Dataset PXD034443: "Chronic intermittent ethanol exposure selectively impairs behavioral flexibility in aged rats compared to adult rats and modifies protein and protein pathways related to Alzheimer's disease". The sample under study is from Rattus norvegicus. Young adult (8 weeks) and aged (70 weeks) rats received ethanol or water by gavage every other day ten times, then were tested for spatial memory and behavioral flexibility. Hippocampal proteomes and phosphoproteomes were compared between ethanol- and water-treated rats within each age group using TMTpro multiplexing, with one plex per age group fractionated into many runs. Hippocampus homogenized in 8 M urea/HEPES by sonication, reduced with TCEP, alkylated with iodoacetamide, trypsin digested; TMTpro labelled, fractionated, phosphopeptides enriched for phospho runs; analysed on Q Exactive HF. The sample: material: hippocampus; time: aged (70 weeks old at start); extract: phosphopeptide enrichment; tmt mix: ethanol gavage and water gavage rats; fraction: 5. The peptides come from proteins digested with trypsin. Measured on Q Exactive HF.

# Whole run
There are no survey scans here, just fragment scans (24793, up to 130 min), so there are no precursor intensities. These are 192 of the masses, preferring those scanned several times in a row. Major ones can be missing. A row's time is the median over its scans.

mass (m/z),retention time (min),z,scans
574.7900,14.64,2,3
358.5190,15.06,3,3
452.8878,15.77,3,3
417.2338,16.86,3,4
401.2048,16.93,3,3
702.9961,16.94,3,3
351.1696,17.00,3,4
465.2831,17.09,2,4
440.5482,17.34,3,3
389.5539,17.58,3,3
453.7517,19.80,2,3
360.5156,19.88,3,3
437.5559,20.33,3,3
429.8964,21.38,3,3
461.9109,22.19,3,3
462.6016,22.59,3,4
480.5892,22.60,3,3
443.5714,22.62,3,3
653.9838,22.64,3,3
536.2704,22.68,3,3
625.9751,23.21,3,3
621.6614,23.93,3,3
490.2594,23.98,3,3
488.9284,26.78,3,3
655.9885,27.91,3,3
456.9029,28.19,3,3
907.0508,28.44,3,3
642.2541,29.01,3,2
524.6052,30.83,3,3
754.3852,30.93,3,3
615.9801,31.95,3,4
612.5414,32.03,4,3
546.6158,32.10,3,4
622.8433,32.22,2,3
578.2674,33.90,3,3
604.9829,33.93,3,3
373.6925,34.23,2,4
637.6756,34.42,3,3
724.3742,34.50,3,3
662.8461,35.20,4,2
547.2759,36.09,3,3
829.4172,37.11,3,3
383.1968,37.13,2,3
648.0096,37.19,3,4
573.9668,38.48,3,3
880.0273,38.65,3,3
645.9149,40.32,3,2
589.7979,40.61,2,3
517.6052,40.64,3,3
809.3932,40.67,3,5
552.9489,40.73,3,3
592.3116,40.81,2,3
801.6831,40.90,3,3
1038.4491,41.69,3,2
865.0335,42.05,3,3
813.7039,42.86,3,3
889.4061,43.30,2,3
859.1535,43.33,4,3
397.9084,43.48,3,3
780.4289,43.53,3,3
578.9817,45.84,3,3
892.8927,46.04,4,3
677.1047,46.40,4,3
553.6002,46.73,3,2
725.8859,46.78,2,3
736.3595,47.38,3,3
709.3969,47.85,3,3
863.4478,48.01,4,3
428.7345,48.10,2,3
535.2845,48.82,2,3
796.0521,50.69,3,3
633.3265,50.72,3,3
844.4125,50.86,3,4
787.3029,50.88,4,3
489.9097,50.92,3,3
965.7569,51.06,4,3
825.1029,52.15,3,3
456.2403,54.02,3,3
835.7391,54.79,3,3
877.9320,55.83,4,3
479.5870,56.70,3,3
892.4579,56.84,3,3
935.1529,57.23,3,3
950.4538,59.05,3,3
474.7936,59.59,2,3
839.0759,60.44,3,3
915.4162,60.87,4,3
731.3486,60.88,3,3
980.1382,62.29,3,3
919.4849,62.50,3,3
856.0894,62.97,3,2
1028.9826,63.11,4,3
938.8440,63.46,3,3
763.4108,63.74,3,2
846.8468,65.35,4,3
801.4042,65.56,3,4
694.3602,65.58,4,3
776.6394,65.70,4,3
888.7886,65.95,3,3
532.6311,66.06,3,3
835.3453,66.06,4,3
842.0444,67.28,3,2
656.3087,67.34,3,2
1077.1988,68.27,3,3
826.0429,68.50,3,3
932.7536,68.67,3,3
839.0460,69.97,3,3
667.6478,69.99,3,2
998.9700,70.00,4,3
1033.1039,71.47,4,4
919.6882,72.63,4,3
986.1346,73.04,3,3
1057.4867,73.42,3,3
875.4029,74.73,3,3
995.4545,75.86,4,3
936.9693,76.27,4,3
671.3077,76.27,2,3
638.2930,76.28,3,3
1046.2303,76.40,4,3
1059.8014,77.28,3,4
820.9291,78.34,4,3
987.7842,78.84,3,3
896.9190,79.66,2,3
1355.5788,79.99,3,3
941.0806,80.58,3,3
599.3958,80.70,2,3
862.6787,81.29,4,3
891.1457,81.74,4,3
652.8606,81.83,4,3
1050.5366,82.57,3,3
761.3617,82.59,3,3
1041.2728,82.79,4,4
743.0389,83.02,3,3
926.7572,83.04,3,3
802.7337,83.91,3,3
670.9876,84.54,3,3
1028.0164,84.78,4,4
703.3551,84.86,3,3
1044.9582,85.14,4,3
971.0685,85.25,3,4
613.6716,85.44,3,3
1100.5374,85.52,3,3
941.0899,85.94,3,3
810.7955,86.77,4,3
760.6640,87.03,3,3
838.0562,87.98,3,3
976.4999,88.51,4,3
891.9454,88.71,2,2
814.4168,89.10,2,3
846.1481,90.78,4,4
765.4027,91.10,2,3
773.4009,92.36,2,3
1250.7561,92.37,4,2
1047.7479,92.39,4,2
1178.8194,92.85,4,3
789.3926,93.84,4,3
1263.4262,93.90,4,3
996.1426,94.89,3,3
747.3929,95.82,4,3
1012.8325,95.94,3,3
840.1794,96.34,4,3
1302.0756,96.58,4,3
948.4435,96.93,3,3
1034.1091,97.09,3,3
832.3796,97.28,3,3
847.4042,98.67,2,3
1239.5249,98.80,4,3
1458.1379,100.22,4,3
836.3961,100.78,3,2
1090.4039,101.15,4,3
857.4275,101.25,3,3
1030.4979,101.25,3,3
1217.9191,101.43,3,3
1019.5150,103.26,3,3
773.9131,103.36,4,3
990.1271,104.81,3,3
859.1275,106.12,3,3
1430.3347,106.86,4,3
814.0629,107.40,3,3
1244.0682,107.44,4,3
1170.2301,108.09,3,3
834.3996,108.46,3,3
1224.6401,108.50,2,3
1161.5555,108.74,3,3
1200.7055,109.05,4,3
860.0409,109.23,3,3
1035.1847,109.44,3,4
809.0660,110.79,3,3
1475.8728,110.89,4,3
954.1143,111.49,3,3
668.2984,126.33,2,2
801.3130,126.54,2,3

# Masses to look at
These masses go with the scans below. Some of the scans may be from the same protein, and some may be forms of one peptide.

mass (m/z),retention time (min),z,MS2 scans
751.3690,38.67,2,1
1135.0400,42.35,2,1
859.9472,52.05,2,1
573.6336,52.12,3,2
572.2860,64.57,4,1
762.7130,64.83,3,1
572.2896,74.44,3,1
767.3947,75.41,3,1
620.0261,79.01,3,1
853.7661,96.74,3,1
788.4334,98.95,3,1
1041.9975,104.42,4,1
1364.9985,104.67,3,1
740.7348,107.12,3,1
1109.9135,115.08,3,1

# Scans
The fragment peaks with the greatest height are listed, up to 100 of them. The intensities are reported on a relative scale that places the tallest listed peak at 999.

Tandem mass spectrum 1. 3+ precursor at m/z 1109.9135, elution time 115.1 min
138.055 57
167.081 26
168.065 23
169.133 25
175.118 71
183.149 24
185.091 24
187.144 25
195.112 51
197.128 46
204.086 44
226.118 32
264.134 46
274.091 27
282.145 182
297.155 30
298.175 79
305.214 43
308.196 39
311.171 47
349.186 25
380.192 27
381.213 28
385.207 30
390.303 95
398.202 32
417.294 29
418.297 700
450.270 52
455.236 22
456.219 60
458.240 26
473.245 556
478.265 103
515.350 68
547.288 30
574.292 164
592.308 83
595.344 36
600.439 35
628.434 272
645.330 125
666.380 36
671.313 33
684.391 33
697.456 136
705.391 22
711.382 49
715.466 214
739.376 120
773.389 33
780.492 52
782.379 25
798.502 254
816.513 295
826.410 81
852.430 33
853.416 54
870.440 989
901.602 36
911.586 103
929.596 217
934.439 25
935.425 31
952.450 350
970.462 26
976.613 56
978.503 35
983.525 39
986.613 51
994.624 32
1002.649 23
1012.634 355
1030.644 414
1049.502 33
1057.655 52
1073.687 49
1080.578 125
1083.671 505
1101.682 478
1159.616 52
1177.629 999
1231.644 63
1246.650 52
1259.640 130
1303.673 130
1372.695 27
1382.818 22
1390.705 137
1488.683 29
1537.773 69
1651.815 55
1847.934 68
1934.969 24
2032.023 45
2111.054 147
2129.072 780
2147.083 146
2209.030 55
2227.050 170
Peptide matches:
- [+304.2071]-LPLSTLTAPPSPVNFSGS[+79.9663]PPLPQATPSNR, probability 0.99
Fragment assignments:
y11	1177.63
y8	870.44
y21-H3PO4	2129.07
b1	418.30
y4	473.25
b8-H2O	1083.67
b8	1101.68
b7	1030.64
b7-H2O	1012.63
b5	816.51
b3	628.43
b5-H2O	798.50
b6	929.60
b4	715.47
internal PPS	282.15
y21	2227.05
y5	574.29
y14-H3PO4	1390.71
b4-H2O	697.46
y13-H3PO4	1303.67
y10	1080.58
y6	645.33
internal PPSPV	478.27
b6-H2O	911.59
a1	390.30
internal PPSPVN	592.31
y16-H3PO4++	826.41
internal PLS	298.18
y1	175.12
y15-H3PO4	1537.77
b2	515.35
y18-H3PO4	1847.93
y4-NH3	456.22
y16-H3PO4	1651.82
y21-H2O	2209.03
y8-NH3	853.42
y12-H3PO4	1246.65
y11-H2O	1159.62
internal PP	195.11
a8	1073.69
internal PVN	311.17
internal PPS-H2O	264.13
internal PV	197.13
y20-H3PO4	2032.02
cleaved tag	305.21
y9	983.53
internal PPL	308.20
a6	901.60
a3	600.44
y7	773.39
y8-H2O	852.43
internal PQ	226.12
internal SPVN	398.20
internal PQA	297.16
y14	1488.68
internal PSPV	381.21
internal PVNF	458.24
internal PS-H2O	167.08
internal PV-CO	169.13
internal PS	185.09
y19-H3PO4	1934.97
a7	1002.65
y4-H2O	455.24
b11	1382.82

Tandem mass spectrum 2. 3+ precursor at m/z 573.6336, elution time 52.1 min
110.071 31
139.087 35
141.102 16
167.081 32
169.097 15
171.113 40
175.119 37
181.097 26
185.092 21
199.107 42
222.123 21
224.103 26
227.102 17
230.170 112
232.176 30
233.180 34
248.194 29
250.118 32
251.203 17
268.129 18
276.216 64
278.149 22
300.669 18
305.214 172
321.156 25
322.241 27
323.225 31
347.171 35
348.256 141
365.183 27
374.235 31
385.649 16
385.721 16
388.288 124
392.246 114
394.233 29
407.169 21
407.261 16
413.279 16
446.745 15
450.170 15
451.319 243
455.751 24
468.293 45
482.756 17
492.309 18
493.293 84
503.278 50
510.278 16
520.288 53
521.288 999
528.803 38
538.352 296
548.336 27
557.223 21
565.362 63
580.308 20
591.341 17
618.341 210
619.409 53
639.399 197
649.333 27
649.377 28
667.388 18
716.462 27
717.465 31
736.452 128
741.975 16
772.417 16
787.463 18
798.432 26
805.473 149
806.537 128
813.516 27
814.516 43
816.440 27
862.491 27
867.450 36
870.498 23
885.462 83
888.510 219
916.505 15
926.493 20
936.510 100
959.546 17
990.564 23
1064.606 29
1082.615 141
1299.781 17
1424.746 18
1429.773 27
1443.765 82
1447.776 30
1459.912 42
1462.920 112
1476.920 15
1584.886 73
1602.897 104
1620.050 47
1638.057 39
Peptide matches:
- [+304.2071]-SEPPTS[+79.9663]PTSK[+304.2071], probability 0.99
Fragment assignments:
b2	521.29
y2	538.35
y1	451.32
b3	618.34
y3	639.40
cleaved tag	305.21
y5-H3PO4	805.47
y4	736.45
b1	392.25
a2	493.29
b6-H3PO4	885.46
b2-H2O	503.28
internal PT	199.11
internal PT-CO	171.11
b5	816.44
b5-H2O	798.43
internal PT-H2O	181.10
internal EP	227.10

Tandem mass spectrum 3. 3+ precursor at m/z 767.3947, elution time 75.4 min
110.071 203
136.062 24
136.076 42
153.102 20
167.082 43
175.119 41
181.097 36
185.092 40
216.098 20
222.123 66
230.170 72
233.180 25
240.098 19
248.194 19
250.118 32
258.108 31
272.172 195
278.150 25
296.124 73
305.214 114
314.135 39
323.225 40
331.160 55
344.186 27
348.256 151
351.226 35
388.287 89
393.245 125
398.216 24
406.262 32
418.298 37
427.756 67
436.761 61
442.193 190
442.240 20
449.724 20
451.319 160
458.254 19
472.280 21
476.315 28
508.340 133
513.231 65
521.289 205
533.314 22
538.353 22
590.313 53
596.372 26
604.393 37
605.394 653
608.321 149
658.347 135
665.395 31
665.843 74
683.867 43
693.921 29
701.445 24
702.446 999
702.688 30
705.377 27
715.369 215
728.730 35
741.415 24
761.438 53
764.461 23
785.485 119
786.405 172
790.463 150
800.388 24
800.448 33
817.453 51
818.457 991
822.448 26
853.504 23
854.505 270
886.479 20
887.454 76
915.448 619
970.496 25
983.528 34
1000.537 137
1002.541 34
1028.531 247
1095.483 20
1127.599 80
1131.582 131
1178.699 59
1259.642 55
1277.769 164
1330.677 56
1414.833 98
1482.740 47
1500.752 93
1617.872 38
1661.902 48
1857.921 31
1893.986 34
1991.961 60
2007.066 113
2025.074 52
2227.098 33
Peptide matches:
- [+304.2071]-TDSPLPSEQAST[+79.9663]PPGK[+304.2071], probability 0.98
Fragment assignments:
y4	702.45
b5	818.46
y3	605.39
b2	521.29
internal PSEQ	442.19
y1	451.32
a5	790.46
b3	608.32
y2	508.34
b8	1131.58
y5-H3PO4++	393.25
y5-H3PO4	785.49
cleaved tag	305.21
b12-H3PO4	1500.75
internal PSE-H2O	296.12
internal PSEQA	513.23
y6-H3PO4++	436.76
b10	1330.68
b9	1259.64
b3-H2O	590.31
internal SP-H2O	167.08
internal SP	185.09
internal PSE	314.14
b7	1002.54
b5-H2O	800.45
b1	406.26
internal EQ	258.11
b4	705.38
y6	970.50
y7-H3PO4++	472.28
internal EQ-H2O	240.10

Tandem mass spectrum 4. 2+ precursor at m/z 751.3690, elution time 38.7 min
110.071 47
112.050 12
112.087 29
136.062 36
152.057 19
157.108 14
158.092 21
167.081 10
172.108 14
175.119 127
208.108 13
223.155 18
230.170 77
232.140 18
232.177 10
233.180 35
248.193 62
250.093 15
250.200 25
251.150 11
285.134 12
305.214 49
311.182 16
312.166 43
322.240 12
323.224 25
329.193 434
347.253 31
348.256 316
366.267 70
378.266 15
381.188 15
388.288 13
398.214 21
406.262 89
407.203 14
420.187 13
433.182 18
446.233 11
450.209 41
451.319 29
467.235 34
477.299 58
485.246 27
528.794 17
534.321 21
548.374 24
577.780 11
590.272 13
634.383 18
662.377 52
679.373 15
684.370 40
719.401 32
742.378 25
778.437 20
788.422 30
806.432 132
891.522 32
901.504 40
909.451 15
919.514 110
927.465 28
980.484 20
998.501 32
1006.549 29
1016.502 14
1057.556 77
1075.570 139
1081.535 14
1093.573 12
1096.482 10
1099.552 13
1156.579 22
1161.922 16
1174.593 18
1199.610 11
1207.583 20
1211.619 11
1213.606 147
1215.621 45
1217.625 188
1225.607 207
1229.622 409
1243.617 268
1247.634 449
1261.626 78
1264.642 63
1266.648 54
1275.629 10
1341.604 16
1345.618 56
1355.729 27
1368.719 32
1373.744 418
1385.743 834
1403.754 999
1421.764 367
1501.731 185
Peptide matches:
- [+304.2071]-TAGQGSISS[+79.9663]PGR, probability 0.99
Fragment assignments:
y3	329.19
p	1501.73
b9-H3PO4	1075.57
b6	806.43
y1	175.12
b7	919.51
b1	406.26
b2	477.30
b4	662.38
cleaved tag	305.21
y3-NH3	312.17
b7-H2O	901.50
b5	719.40
a7	891.52
y11-H3PO4	998.50
b6-H2O	788.42
immonium R-NH3	112.09
b8	1006.55
y10-H3PO4	927.47
y5-H3PO4	485.25
y4-H3PO4	398.21
y1-NH3	158.09
b3	534.32
a6	778.44
y2	232.14
a4	634.38
y3-H2O	311.18
a1	378.27
y1-H2O	157.11
y11	1096.48

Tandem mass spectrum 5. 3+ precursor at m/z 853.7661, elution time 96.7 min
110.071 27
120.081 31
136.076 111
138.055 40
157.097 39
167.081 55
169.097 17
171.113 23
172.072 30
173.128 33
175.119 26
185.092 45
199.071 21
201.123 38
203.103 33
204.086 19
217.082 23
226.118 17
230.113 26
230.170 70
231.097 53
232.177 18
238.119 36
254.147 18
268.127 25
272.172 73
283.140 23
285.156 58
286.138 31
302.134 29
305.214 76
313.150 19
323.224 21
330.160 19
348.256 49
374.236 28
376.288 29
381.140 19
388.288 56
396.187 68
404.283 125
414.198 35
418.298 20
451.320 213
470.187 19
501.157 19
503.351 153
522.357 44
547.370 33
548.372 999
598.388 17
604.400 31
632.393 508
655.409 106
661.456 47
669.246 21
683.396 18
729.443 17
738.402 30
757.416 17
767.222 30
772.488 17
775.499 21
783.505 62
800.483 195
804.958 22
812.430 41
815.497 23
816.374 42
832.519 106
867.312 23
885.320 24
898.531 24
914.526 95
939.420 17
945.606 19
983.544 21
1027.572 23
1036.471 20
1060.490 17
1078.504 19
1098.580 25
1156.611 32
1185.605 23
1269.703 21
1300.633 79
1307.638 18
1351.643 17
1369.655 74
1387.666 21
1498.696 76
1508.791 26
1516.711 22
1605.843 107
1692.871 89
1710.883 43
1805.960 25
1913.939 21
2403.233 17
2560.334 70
Peptide matches:
- [+304.2071]-VVEPANS[+79.9663]DSDSELGNIPK[+304.2071], probability 0.65
- [+304.2071]-VVEPANSDS[+79.9663]DSELGNIPK[+304.2071], probability 0.30
- [+304.2071]-VVEPANSDSDS[+79.9663]ELGNIPK[+304.2071], probability 0.05
Fragment assignments (top candidate):
y2	548.37
b3	632.39
y1	451.32
b5	800.48
b2	503.35
b1	404.28
y5	832.52
b6	914.53
b10-H3PO4	1300.63
cleaved tag	305.21
internal LGN	285.16
y3	661.46
internal ELGN	414.20
a3	604.40
internal GN	172.07
a1	376.29
b8-H3PO4	1098.58
internal SE	217.08
internal PAN	283.14
internal LG	171.11
b9-H3PO4	1185.61
y5-NH3	815.50
b12-H3PO4	1516.71
b16-H3PO4	1913.94
b7-H3PO4	983.54
y4	775.50
b11-H3PO4	1387.67
internal SE-H2O	199.07
y6	945.61
y17++	1078.50
a5	772.49
b4	729.44
internal PA	169.10

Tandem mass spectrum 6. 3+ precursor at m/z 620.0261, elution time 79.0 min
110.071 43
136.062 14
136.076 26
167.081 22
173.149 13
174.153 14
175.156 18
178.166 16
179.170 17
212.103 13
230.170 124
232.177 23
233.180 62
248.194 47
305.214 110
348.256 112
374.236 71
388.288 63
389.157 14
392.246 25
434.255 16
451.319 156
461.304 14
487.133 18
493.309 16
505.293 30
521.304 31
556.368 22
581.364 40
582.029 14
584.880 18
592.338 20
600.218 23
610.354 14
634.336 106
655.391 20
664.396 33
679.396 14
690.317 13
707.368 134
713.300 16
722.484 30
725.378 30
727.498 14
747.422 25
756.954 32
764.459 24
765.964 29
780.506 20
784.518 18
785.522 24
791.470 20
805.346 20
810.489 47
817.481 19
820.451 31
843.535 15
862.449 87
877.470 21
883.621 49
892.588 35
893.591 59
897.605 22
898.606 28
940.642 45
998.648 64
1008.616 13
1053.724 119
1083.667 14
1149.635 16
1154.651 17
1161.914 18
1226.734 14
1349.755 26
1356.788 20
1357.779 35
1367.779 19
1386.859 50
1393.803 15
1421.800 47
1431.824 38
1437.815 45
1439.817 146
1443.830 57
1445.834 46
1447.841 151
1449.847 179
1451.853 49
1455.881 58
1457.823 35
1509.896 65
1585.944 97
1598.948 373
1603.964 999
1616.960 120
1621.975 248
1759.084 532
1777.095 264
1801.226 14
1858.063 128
Peptide matches:
- [+304.2071]-S[+79.9663]FADIGK[+304.2071]K[+304.2071], probability 0.90
Fragment assignments:
y1	451.32
b4-H3PO4	707.37
p	1858.06
y4	1053.72
cleaved tag	305.21
y7	1386.86
y2	883.62
y3	940.64
b2-H3PO4	521.30
b5-H3PO4	820.45
b6-H3PO4	877.47
b4	805.35
b3-H3PO4	592.34
b7-H3PO4++	655.39
y5++	584.88
b3	690.32

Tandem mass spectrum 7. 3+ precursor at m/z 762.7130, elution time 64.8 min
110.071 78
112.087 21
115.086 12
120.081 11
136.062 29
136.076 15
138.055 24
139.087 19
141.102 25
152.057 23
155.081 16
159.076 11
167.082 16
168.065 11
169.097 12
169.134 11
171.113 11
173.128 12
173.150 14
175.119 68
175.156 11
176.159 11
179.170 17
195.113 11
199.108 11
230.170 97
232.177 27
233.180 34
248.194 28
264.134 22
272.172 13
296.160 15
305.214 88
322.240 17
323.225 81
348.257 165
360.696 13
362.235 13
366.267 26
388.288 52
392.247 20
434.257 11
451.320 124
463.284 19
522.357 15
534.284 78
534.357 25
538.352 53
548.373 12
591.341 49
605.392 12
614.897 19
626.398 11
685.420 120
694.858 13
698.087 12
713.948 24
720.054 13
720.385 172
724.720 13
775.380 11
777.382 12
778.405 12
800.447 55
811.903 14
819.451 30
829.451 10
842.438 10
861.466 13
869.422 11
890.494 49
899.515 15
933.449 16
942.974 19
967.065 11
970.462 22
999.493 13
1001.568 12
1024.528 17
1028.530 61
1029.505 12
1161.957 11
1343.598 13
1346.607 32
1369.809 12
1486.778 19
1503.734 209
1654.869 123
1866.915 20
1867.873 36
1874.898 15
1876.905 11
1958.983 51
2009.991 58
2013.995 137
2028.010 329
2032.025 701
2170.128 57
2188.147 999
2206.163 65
Peptide matches:
- [+304.2071]-NDVSRENS[+79.9663]TVDFSK[+304.2071], probability 0.65
- [+304.2071]-NDVSRENST[+79.9663]VDFSK[+304.2071], probability 0.30
Fragment assignments (top candidate):
b11-H3PO4	1503.73
b4	720.39
y1	451.32
y12-H3PO4	1654.87
y3	685.42
cleaved tag	305.21
b2	534.28
y4	800.45
y2	538.35
y13	1867.87
immonium R-NH3	112.09
y5	899.52
b10-H3PO4++	694.86
y11-H3PO4++	778.41
b13-H3PO4++	869.42
immonium F	120.08

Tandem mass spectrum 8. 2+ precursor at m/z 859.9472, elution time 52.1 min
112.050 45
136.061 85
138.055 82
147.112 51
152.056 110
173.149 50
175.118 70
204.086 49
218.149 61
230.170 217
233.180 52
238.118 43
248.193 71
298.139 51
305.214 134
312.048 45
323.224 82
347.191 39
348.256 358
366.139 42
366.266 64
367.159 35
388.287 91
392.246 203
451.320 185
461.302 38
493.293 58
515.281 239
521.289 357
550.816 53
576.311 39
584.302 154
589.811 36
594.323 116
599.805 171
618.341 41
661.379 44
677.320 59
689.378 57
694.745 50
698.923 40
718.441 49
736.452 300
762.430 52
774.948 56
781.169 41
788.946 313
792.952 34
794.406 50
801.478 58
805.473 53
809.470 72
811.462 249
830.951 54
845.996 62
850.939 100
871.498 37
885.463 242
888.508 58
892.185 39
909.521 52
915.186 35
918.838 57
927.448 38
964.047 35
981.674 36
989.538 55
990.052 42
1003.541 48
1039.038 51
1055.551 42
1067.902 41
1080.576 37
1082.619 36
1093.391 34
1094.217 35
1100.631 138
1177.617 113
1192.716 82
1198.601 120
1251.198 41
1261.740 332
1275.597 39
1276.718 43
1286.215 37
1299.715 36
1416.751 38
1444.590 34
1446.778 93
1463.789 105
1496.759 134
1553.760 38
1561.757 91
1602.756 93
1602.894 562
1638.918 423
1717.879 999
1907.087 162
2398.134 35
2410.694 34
The same neutral mass as scan 2, at another charge and at about the same time. Recurring here: scan 2's b1, b2, b3, y1 and y4.
Peptide matches:
- [+304.2071]-SEPPTS[+79.9663]PTSK[+304.2071], probability 0.95
Fragment assignments:
b2	521.29
y4	736.45
b6-H3PO4	885.46
b1	392.25
y1	451.32
y8++	599.81
y8-H3PO4	1100.63
cleaved tag	305.21
y8	1198.60
p-H2O++	850.94
a2	493.29
y8-H3PO4++	550.82
y5-H3PO4	805.47
y4-H2O	718.44
b3	618.34

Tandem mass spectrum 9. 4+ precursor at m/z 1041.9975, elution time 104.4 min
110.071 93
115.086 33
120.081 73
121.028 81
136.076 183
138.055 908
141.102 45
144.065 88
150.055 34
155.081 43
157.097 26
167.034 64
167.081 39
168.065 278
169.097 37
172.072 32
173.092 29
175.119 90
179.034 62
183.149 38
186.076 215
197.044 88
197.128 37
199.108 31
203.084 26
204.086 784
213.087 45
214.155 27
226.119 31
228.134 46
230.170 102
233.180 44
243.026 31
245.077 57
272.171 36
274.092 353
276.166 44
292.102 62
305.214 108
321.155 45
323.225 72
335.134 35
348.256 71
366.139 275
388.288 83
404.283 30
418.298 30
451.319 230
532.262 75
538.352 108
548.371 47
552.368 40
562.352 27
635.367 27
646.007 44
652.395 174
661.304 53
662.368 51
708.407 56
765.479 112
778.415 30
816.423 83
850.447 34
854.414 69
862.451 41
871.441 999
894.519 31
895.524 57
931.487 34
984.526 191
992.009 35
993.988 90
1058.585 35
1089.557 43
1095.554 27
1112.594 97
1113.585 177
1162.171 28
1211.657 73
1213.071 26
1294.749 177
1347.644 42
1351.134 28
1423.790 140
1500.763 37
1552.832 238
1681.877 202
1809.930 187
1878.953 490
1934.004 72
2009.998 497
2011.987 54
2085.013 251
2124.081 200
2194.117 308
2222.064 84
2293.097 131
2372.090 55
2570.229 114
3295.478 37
Peptide matches:
- [+304.2071]-LEDAEK[+304.2071]EEEQS[+79.9663]MLAMEDEGTVQLPLEGHYR, probability 0.75
- [+304.2071]-LEDAEK[+304.2071]EEEQSMLAMEDEGT[+79.9663]VQLPLEGHYR, probability 0.20
Fragment assignments (top candidate):
y7	871.44
b12-H3PO4	2010.00
b11-H3PO4	1878.95
b14-H3PO4	2194.12
b8	1552.83
b9	1681.88
y8	984.53
b10	1809.93
immonium Y	136.08
b6	1294.75
b7	1423.79
cleaved tag	305.21
y9	1112.59
immonium H	110.07
y1	175.12
y4	532.26
y10	1211.66
y7-NH3	854.41
y5	661.30
b3	662.37
y2-NH3	321.16
b5	862.45
b1	418.30
y9-NH3	1095.55

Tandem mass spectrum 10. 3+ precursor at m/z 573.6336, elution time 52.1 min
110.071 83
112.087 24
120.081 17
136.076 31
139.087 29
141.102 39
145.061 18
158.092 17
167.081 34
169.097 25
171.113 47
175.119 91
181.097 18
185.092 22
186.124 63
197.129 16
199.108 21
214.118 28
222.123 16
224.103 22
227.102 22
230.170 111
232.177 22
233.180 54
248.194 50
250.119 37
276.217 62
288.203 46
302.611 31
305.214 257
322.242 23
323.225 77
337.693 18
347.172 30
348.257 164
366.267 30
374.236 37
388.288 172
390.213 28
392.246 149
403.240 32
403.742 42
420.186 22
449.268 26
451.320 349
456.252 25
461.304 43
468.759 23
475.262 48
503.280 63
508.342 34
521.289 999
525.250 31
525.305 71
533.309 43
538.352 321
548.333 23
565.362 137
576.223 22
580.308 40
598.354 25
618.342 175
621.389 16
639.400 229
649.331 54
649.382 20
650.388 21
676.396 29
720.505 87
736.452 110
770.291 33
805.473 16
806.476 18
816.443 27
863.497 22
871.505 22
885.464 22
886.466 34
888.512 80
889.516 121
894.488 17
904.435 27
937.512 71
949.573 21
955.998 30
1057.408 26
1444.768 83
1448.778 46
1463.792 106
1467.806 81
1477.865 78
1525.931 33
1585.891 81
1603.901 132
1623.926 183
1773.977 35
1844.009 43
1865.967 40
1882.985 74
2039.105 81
The same precursor as scan 2 and at about the same time. Recurring here: that scan's b1, b2, b3, b5, y1, y2, y3 and y4.
Peptide matches:
- [+304.2071]-SEPPTS[+79.9663]PTSK[+304.2071], probability 0.99
Fragment assignments:
b2	521.29
y1	451.32
y2	538.35
cleaved tag	305.21
y3	639.40
b3	618.34
b1	392.25
y4	736.45
b2-H2O	503.28
y5-H3PO4++	403.24
b5	816.44
b6-H3PO4	885.46
y3-H2O	621.39
y5-H3PO4	805.47

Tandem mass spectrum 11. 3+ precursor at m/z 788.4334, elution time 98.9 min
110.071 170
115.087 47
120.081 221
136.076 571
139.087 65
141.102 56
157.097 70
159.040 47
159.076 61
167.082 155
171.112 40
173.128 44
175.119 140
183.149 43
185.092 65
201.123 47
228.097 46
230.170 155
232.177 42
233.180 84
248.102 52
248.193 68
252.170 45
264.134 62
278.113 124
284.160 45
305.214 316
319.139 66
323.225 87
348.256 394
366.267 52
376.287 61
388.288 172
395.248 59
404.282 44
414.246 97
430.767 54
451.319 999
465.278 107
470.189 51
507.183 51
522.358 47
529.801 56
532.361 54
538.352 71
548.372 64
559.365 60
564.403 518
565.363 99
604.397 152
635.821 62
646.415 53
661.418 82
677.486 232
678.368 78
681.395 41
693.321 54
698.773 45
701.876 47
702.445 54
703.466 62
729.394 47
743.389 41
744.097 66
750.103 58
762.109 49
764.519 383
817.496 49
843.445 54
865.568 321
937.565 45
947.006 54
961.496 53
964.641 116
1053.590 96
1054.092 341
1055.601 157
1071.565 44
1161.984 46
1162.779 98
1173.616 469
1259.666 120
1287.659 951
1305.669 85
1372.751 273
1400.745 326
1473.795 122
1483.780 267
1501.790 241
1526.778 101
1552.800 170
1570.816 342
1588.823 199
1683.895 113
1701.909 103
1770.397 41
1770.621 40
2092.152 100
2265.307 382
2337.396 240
Peptide matches:
- [+304.2071]-RLNTAS[+79.9663]EDNLTSLLK[+304.2071], probability 0.99
Fragment assignments:
y1	451.32
b9-H3PO4	1287.66
y2	564.40
b8-H3PO4	1173.62
y4	764.52
b10-H3PO4	1400.75
y5	865.57
cleaved tag	305.21
b11-H3PO4	1501.79
y3	677.49
b12-H3PO4	1588.82
b6-H3PO4++	465.28
b13-H3PO4	1701.91
b4++	395.25
b7-H3PO4++	529.80
b9++	693.32
b5++	430.77

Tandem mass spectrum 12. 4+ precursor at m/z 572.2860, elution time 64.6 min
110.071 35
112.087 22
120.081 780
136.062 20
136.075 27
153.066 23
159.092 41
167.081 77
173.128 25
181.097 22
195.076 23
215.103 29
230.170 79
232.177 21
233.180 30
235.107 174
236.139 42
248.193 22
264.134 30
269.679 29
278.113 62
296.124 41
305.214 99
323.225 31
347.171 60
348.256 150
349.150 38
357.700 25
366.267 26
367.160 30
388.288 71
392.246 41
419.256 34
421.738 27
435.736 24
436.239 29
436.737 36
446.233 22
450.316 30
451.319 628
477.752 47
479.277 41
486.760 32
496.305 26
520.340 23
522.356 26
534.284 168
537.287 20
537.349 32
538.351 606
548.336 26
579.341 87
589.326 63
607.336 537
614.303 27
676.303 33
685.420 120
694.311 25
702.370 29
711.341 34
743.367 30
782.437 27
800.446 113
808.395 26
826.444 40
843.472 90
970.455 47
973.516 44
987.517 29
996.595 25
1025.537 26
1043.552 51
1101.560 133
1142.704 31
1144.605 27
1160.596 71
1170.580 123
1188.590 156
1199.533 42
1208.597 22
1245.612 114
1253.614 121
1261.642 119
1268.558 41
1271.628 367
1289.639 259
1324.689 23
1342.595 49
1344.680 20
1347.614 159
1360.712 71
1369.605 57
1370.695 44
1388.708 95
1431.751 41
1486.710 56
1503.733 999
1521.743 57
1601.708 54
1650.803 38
Peptide matches:
- [+304.2071]-NDVS[+79.9663]RENSTVDFSK[+304.2071], probability 0.99
Fragment assignments:
b11-H3PO4	1503.73
immonium F	120.08
y1	451.32
y2	538.35
b9-H3PO4	1289.64
internal FS	235.11
b2	534.28
b8-H3PO4	1188.59
b7-H3PO4	1101.56
y3	685.42
y4	800.45
cleaved tag	305.21
b10-H3PO4	1388.71
b9-H2O	1369.61
b11	1601.71
b7	1199.53
b8-H2O	1268.56
b12-H3PO4	1650.80
b1	419.26
b4-H3PO4	702.37
internal DV	215.10
b6-H3PO4	987.52
y2++	269.68
y4-H2O	782.44
b9++	694.31
y2-H2O	520.34
immonium R-NH3	112.09

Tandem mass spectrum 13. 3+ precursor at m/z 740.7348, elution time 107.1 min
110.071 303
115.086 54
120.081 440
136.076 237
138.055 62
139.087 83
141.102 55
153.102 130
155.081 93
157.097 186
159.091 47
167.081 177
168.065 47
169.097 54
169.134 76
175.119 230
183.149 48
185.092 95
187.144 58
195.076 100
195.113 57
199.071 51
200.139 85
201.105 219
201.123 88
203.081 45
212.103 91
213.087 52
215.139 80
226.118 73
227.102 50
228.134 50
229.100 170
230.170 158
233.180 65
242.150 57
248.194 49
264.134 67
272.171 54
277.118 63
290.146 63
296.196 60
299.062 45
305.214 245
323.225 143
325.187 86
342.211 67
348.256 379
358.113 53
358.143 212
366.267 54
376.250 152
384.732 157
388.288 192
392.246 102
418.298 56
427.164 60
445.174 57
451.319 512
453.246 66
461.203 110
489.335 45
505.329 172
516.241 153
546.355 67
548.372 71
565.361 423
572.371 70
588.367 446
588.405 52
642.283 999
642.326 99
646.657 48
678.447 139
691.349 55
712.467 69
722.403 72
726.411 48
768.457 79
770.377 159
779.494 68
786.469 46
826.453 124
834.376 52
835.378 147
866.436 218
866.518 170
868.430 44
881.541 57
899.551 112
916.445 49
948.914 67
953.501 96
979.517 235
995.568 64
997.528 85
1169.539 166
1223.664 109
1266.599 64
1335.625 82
Peptide matches:
- [+304.2071]-SLT[+79.9663]PTLPMESTLNK[+304.2071], probability 0.99
Fragment assignments:
y1	451.32
b3-H3PO4	588.37
y2	565.36
cleaved tag	305.21
b6-H2O	979.52
b5-H2O	866.44
internal PME	358.14
b2	505.33
y5	866.52
y3	678.45
b6-H3PO4	899.55
y8	1223.66
b1	392.25
b6	997.53
y4	779.49
y6	995.57
internal PMES	445.17
b5-H3PO4	786.47

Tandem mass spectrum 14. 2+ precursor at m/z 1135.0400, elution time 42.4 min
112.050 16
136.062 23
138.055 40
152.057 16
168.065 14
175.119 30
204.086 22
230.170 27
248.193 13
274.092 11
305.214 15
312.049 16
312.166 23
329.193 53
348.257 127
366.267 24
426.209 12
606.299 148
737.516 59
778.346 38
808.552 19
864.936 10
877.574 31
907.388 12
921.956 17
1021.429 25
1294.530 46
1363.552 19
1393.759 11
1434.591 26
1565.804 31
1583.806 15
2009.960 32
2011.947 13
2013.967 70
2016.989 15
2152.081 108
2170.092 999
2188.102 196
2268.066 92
Peptide matches:
- [+304.2071]-K[+304.2071]AS[+79.9663]GSENEGDYNPGR, probability 0.98
Fragment assignments:
y5	606.30
b1	737.52
y3	329.19
y12	1294.53
y7	778.35
b10-H3PO4	1565.80
b3-H3PO4	877.57
y1	175.12
y14-H3PO4	1434.59
y9	1021.43
y3-NH3	312.17
b2	808.55
y13-H3PO4	1363.55
b12-H3PO4++	921.96
cleaved tag	305.21
y4-NH3	426.21
y8	907.39
b8-H3PO4	1393.76
b11-H3PO4++	864.94

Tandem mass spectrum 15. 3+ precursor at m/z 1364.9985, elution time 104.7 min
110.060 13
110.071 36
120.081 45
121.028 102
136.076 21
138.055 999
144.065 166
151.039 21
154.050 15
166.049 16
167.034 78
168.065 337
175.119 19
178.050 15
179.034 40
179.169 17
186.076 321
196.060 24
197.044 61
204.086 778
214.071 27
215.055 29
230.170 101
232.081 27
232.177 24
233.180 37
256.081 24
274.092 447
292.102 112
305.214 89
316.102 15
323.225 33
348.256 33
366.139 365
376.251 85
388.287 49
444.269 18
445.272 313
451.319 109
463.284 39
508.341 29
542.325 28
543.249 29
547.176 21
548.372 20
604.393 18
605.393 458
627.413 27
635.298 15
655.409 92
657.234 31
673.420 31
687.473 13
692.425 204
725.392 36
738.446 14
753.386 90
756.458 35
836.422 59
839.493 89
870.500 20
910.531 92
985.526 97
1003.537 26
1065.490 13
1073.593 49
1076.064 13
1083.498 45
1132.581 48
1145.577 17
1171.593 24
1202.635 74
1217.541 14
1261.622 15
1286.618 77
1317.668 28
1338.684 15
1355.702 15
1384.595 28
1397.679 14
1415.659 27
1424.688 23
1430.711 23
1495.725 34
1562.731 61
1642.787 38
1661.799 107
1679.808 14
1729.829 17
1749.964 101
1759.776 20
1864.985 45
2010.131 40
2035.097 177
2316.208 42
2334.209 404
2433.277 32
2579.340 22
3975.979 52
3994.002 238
Peptide matches:
- [+304.2071]-AS[+79.9663]PITNDGEDEFVPSDGIDK[+304.2071]DEYAFSPGK[+304.2071], probability 0.99
Fragment assignments:
y3	605.39
y16	2334.21
b2-H3PO4	445.27
y4	692.43
y13	2035.10
y1	451.32
b13-H3PO4	1661.80
y10	1749.96
b7-H3PO4	985.53
b4-H3PO4	655.41
y6	910.53
b4	753.39
cleaved tag	305.21
y5	839.49
b1	376.25
b10-H3PO4	1286.62
y8	1202.64
b12-H3PO4	1562.73
b5-H2O	836.42
y7	1073.59
immonium F	120.08
b7	1083.50
y11	1864.99
y16-H2O	2316.21
a4	725.39
b5-H3PO4	756.46
a1	348.26
y17	2433.28
b2	543.25
y2	508.34
b3-H3PO4	542.33
y9	1317.67
b10	1384.60
b11-H3PO4	1415.66
b9-H3PO4	1171.59
immonium Y	136.08
b13	1759.78
b6-H3PO4	870.50
b7-H2O	1065.49

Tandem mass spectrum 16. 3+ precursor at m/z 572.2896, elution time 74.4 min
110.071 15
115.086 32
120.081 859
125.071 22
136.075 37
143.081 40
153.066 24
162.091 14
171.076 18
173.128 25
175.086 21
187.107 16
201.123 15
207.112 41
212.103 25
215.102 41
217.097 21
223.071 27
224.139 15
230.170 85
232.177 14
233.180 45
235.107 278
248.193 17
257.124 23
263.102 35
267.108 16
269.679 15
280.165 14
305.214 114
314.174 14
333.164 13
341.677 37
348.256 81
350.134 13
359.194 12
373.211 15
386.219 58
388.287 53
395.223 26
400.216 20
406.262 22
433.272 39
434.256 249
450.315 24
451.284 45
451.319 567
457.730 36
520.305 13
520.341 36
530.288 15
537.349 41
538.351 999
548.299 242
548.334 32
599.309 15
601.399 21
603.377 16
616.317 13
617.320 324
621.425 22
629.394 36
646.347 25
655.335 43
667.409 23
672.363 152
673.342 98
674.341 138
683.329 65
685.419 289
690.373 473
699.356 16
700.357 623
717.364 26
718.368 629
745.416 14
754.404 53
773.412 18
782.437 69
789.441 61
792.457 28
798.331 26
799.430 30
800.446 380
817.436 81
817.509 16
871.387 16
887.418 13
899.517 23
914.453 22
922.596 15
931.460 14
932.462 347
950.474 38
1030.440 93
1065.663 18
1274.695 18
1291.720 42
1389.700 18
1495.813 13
Relative to scan 12, this peptide measures about 571.27 Da lighter. Recurring here: that scan's y1, y2, y2++, y3 and y4. Shifted by that mass: scan 12's b11 to 1030.44 (b6 here).
Peptide matches:
- [+304.2071]-ENS[+79.9663]TVDFSK[+304.2071], probability 0.90
- [+304.2071]-ENST[+79.9663]VDFSK[+304.2071], probability 0.05
Fragment assignments (top candidate):
y2	538.35
immonium F	120.08
b4-H3PO4	718.37
y1	451.32
y4	800.45
b6-H3PO4	932.46
b3-H3PO4	617.32
y3	685.42
internal FS	235.11
b1	434.26
b2	548.30
cleaved tag	305.21
b6	1030.44
b5-H3PO4	817.44
y4-H2O	782.44
internal FS-CO	207.11
internal VD	215.10
y2-H2O	520.34
internal DF	263.10
b4-H2O	798.33
internal TV-CO	173.13
y3-H2O	667.41
y5	899.52
a1	406.26
internal FS-H2O	217.10
internal VD-CO	187.11
internal TV	201.12
b2-H2O	530.29
y2++	269.68
a2	520.31
internal DFS	350.13

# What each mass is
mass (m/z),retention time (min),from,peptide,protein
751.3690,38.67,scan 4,[+304.2071]-TAGQGSISS[+79.9663]PGR,Prr36
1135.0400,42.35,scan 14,[+304.2071]-K[+304.2071]AS[+79.9663]GSENEGDYNPGR,Top2b
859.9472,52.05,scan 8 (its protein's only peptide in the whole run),[+304.2071]-SEPPTS[+79.9663]PTSK[+304.2071],Tmem132d (rests on one peptide)
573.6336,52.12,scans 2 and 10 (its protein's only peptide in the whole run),[+304.2071]-SEPPTS[+79.9663]PTSK[+304.2071],Tmem132d (rests on one peptide)
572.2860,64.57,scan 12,[+304.2071]-NDVS[+79.9663]RENSTVDFSK[+304.2071],Slc4a10
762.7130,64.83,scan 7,[+304.2071]-NDVSRENS[+79.9663]TVDFSK[+304.2071] (site uncertain),Slc4a10
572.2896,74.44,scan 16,[+304.2071]-ENS[+79.9663]TVDFSK[+304.2071] (site uncertain),Slc4a10 (or a close relative)
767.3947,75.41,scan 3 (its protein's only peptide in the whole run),[+304.2071]-TDSPLPSEQAST[+79.9663]PPGK[+304.2071],Tmem115 (rests on one peptide)
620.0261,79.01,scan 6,[+304.2071]-S[+79.9663]FADIGK[+304.2071]K[+304.2071],Slc4a10 (or a close relative)
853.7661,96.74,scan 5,[+304.2071]-VVEPANS[+79.9663]DSDSELGNIPK[+304.2071] (site uncertain),Top2b
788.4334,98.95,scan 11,[+304.2071]-RLNTAS[+79.9663]EDNLTSLLK[+304.2071],Kcnh7
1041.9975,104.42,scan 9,[+304.2071]-LEDAEK[+304.2071]EEEQS[+79.9663]MLAMEDEGTVQLPLEGHYR (site uncertain),Slc4a10
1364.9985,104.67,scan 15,[+304.2071]-AS[+79.9663]PITNDGEDEFVPSDGIDK[+304.2071]DEYAFSPGK[+304.2071],Top2b
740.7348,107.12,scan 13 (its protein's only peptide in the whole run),[+304.2071]-SLT[+79.9663]PTLPMESTLNK[+304.2071],Cast (rests on one peptide)
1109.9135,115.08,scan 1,[+304.2071]-LPLSTLTAPPSPVNFSGS[+79.9663]PPLPQATPSNR,Prr36

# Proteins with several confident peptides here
- Scans 1 and 4: 2 peptides of Proline rich 36 (Prr36, D3ZUH5). These scans cover residues 115-126 and 482-510 of its 1079 residues.
- Scans 5, 14 and 15: 3 peptides of DNA topoisomerase 2 (Top2b, A0A8I5Y7L4). These scans cover residues 1386-1414, 1504-1521 and 1537-1551 of its 1614 residues.
- Scans 6, 7, 9, 12 and 16: 4 peptides of Sodium-driven chloride bicarbonate exchanger (Slc4a10, Q80ZA5). These scans cover residues 238-245, 272-285 and 1046-1075 of its 1117 residues. 2 of the peptides could also come from a close relative.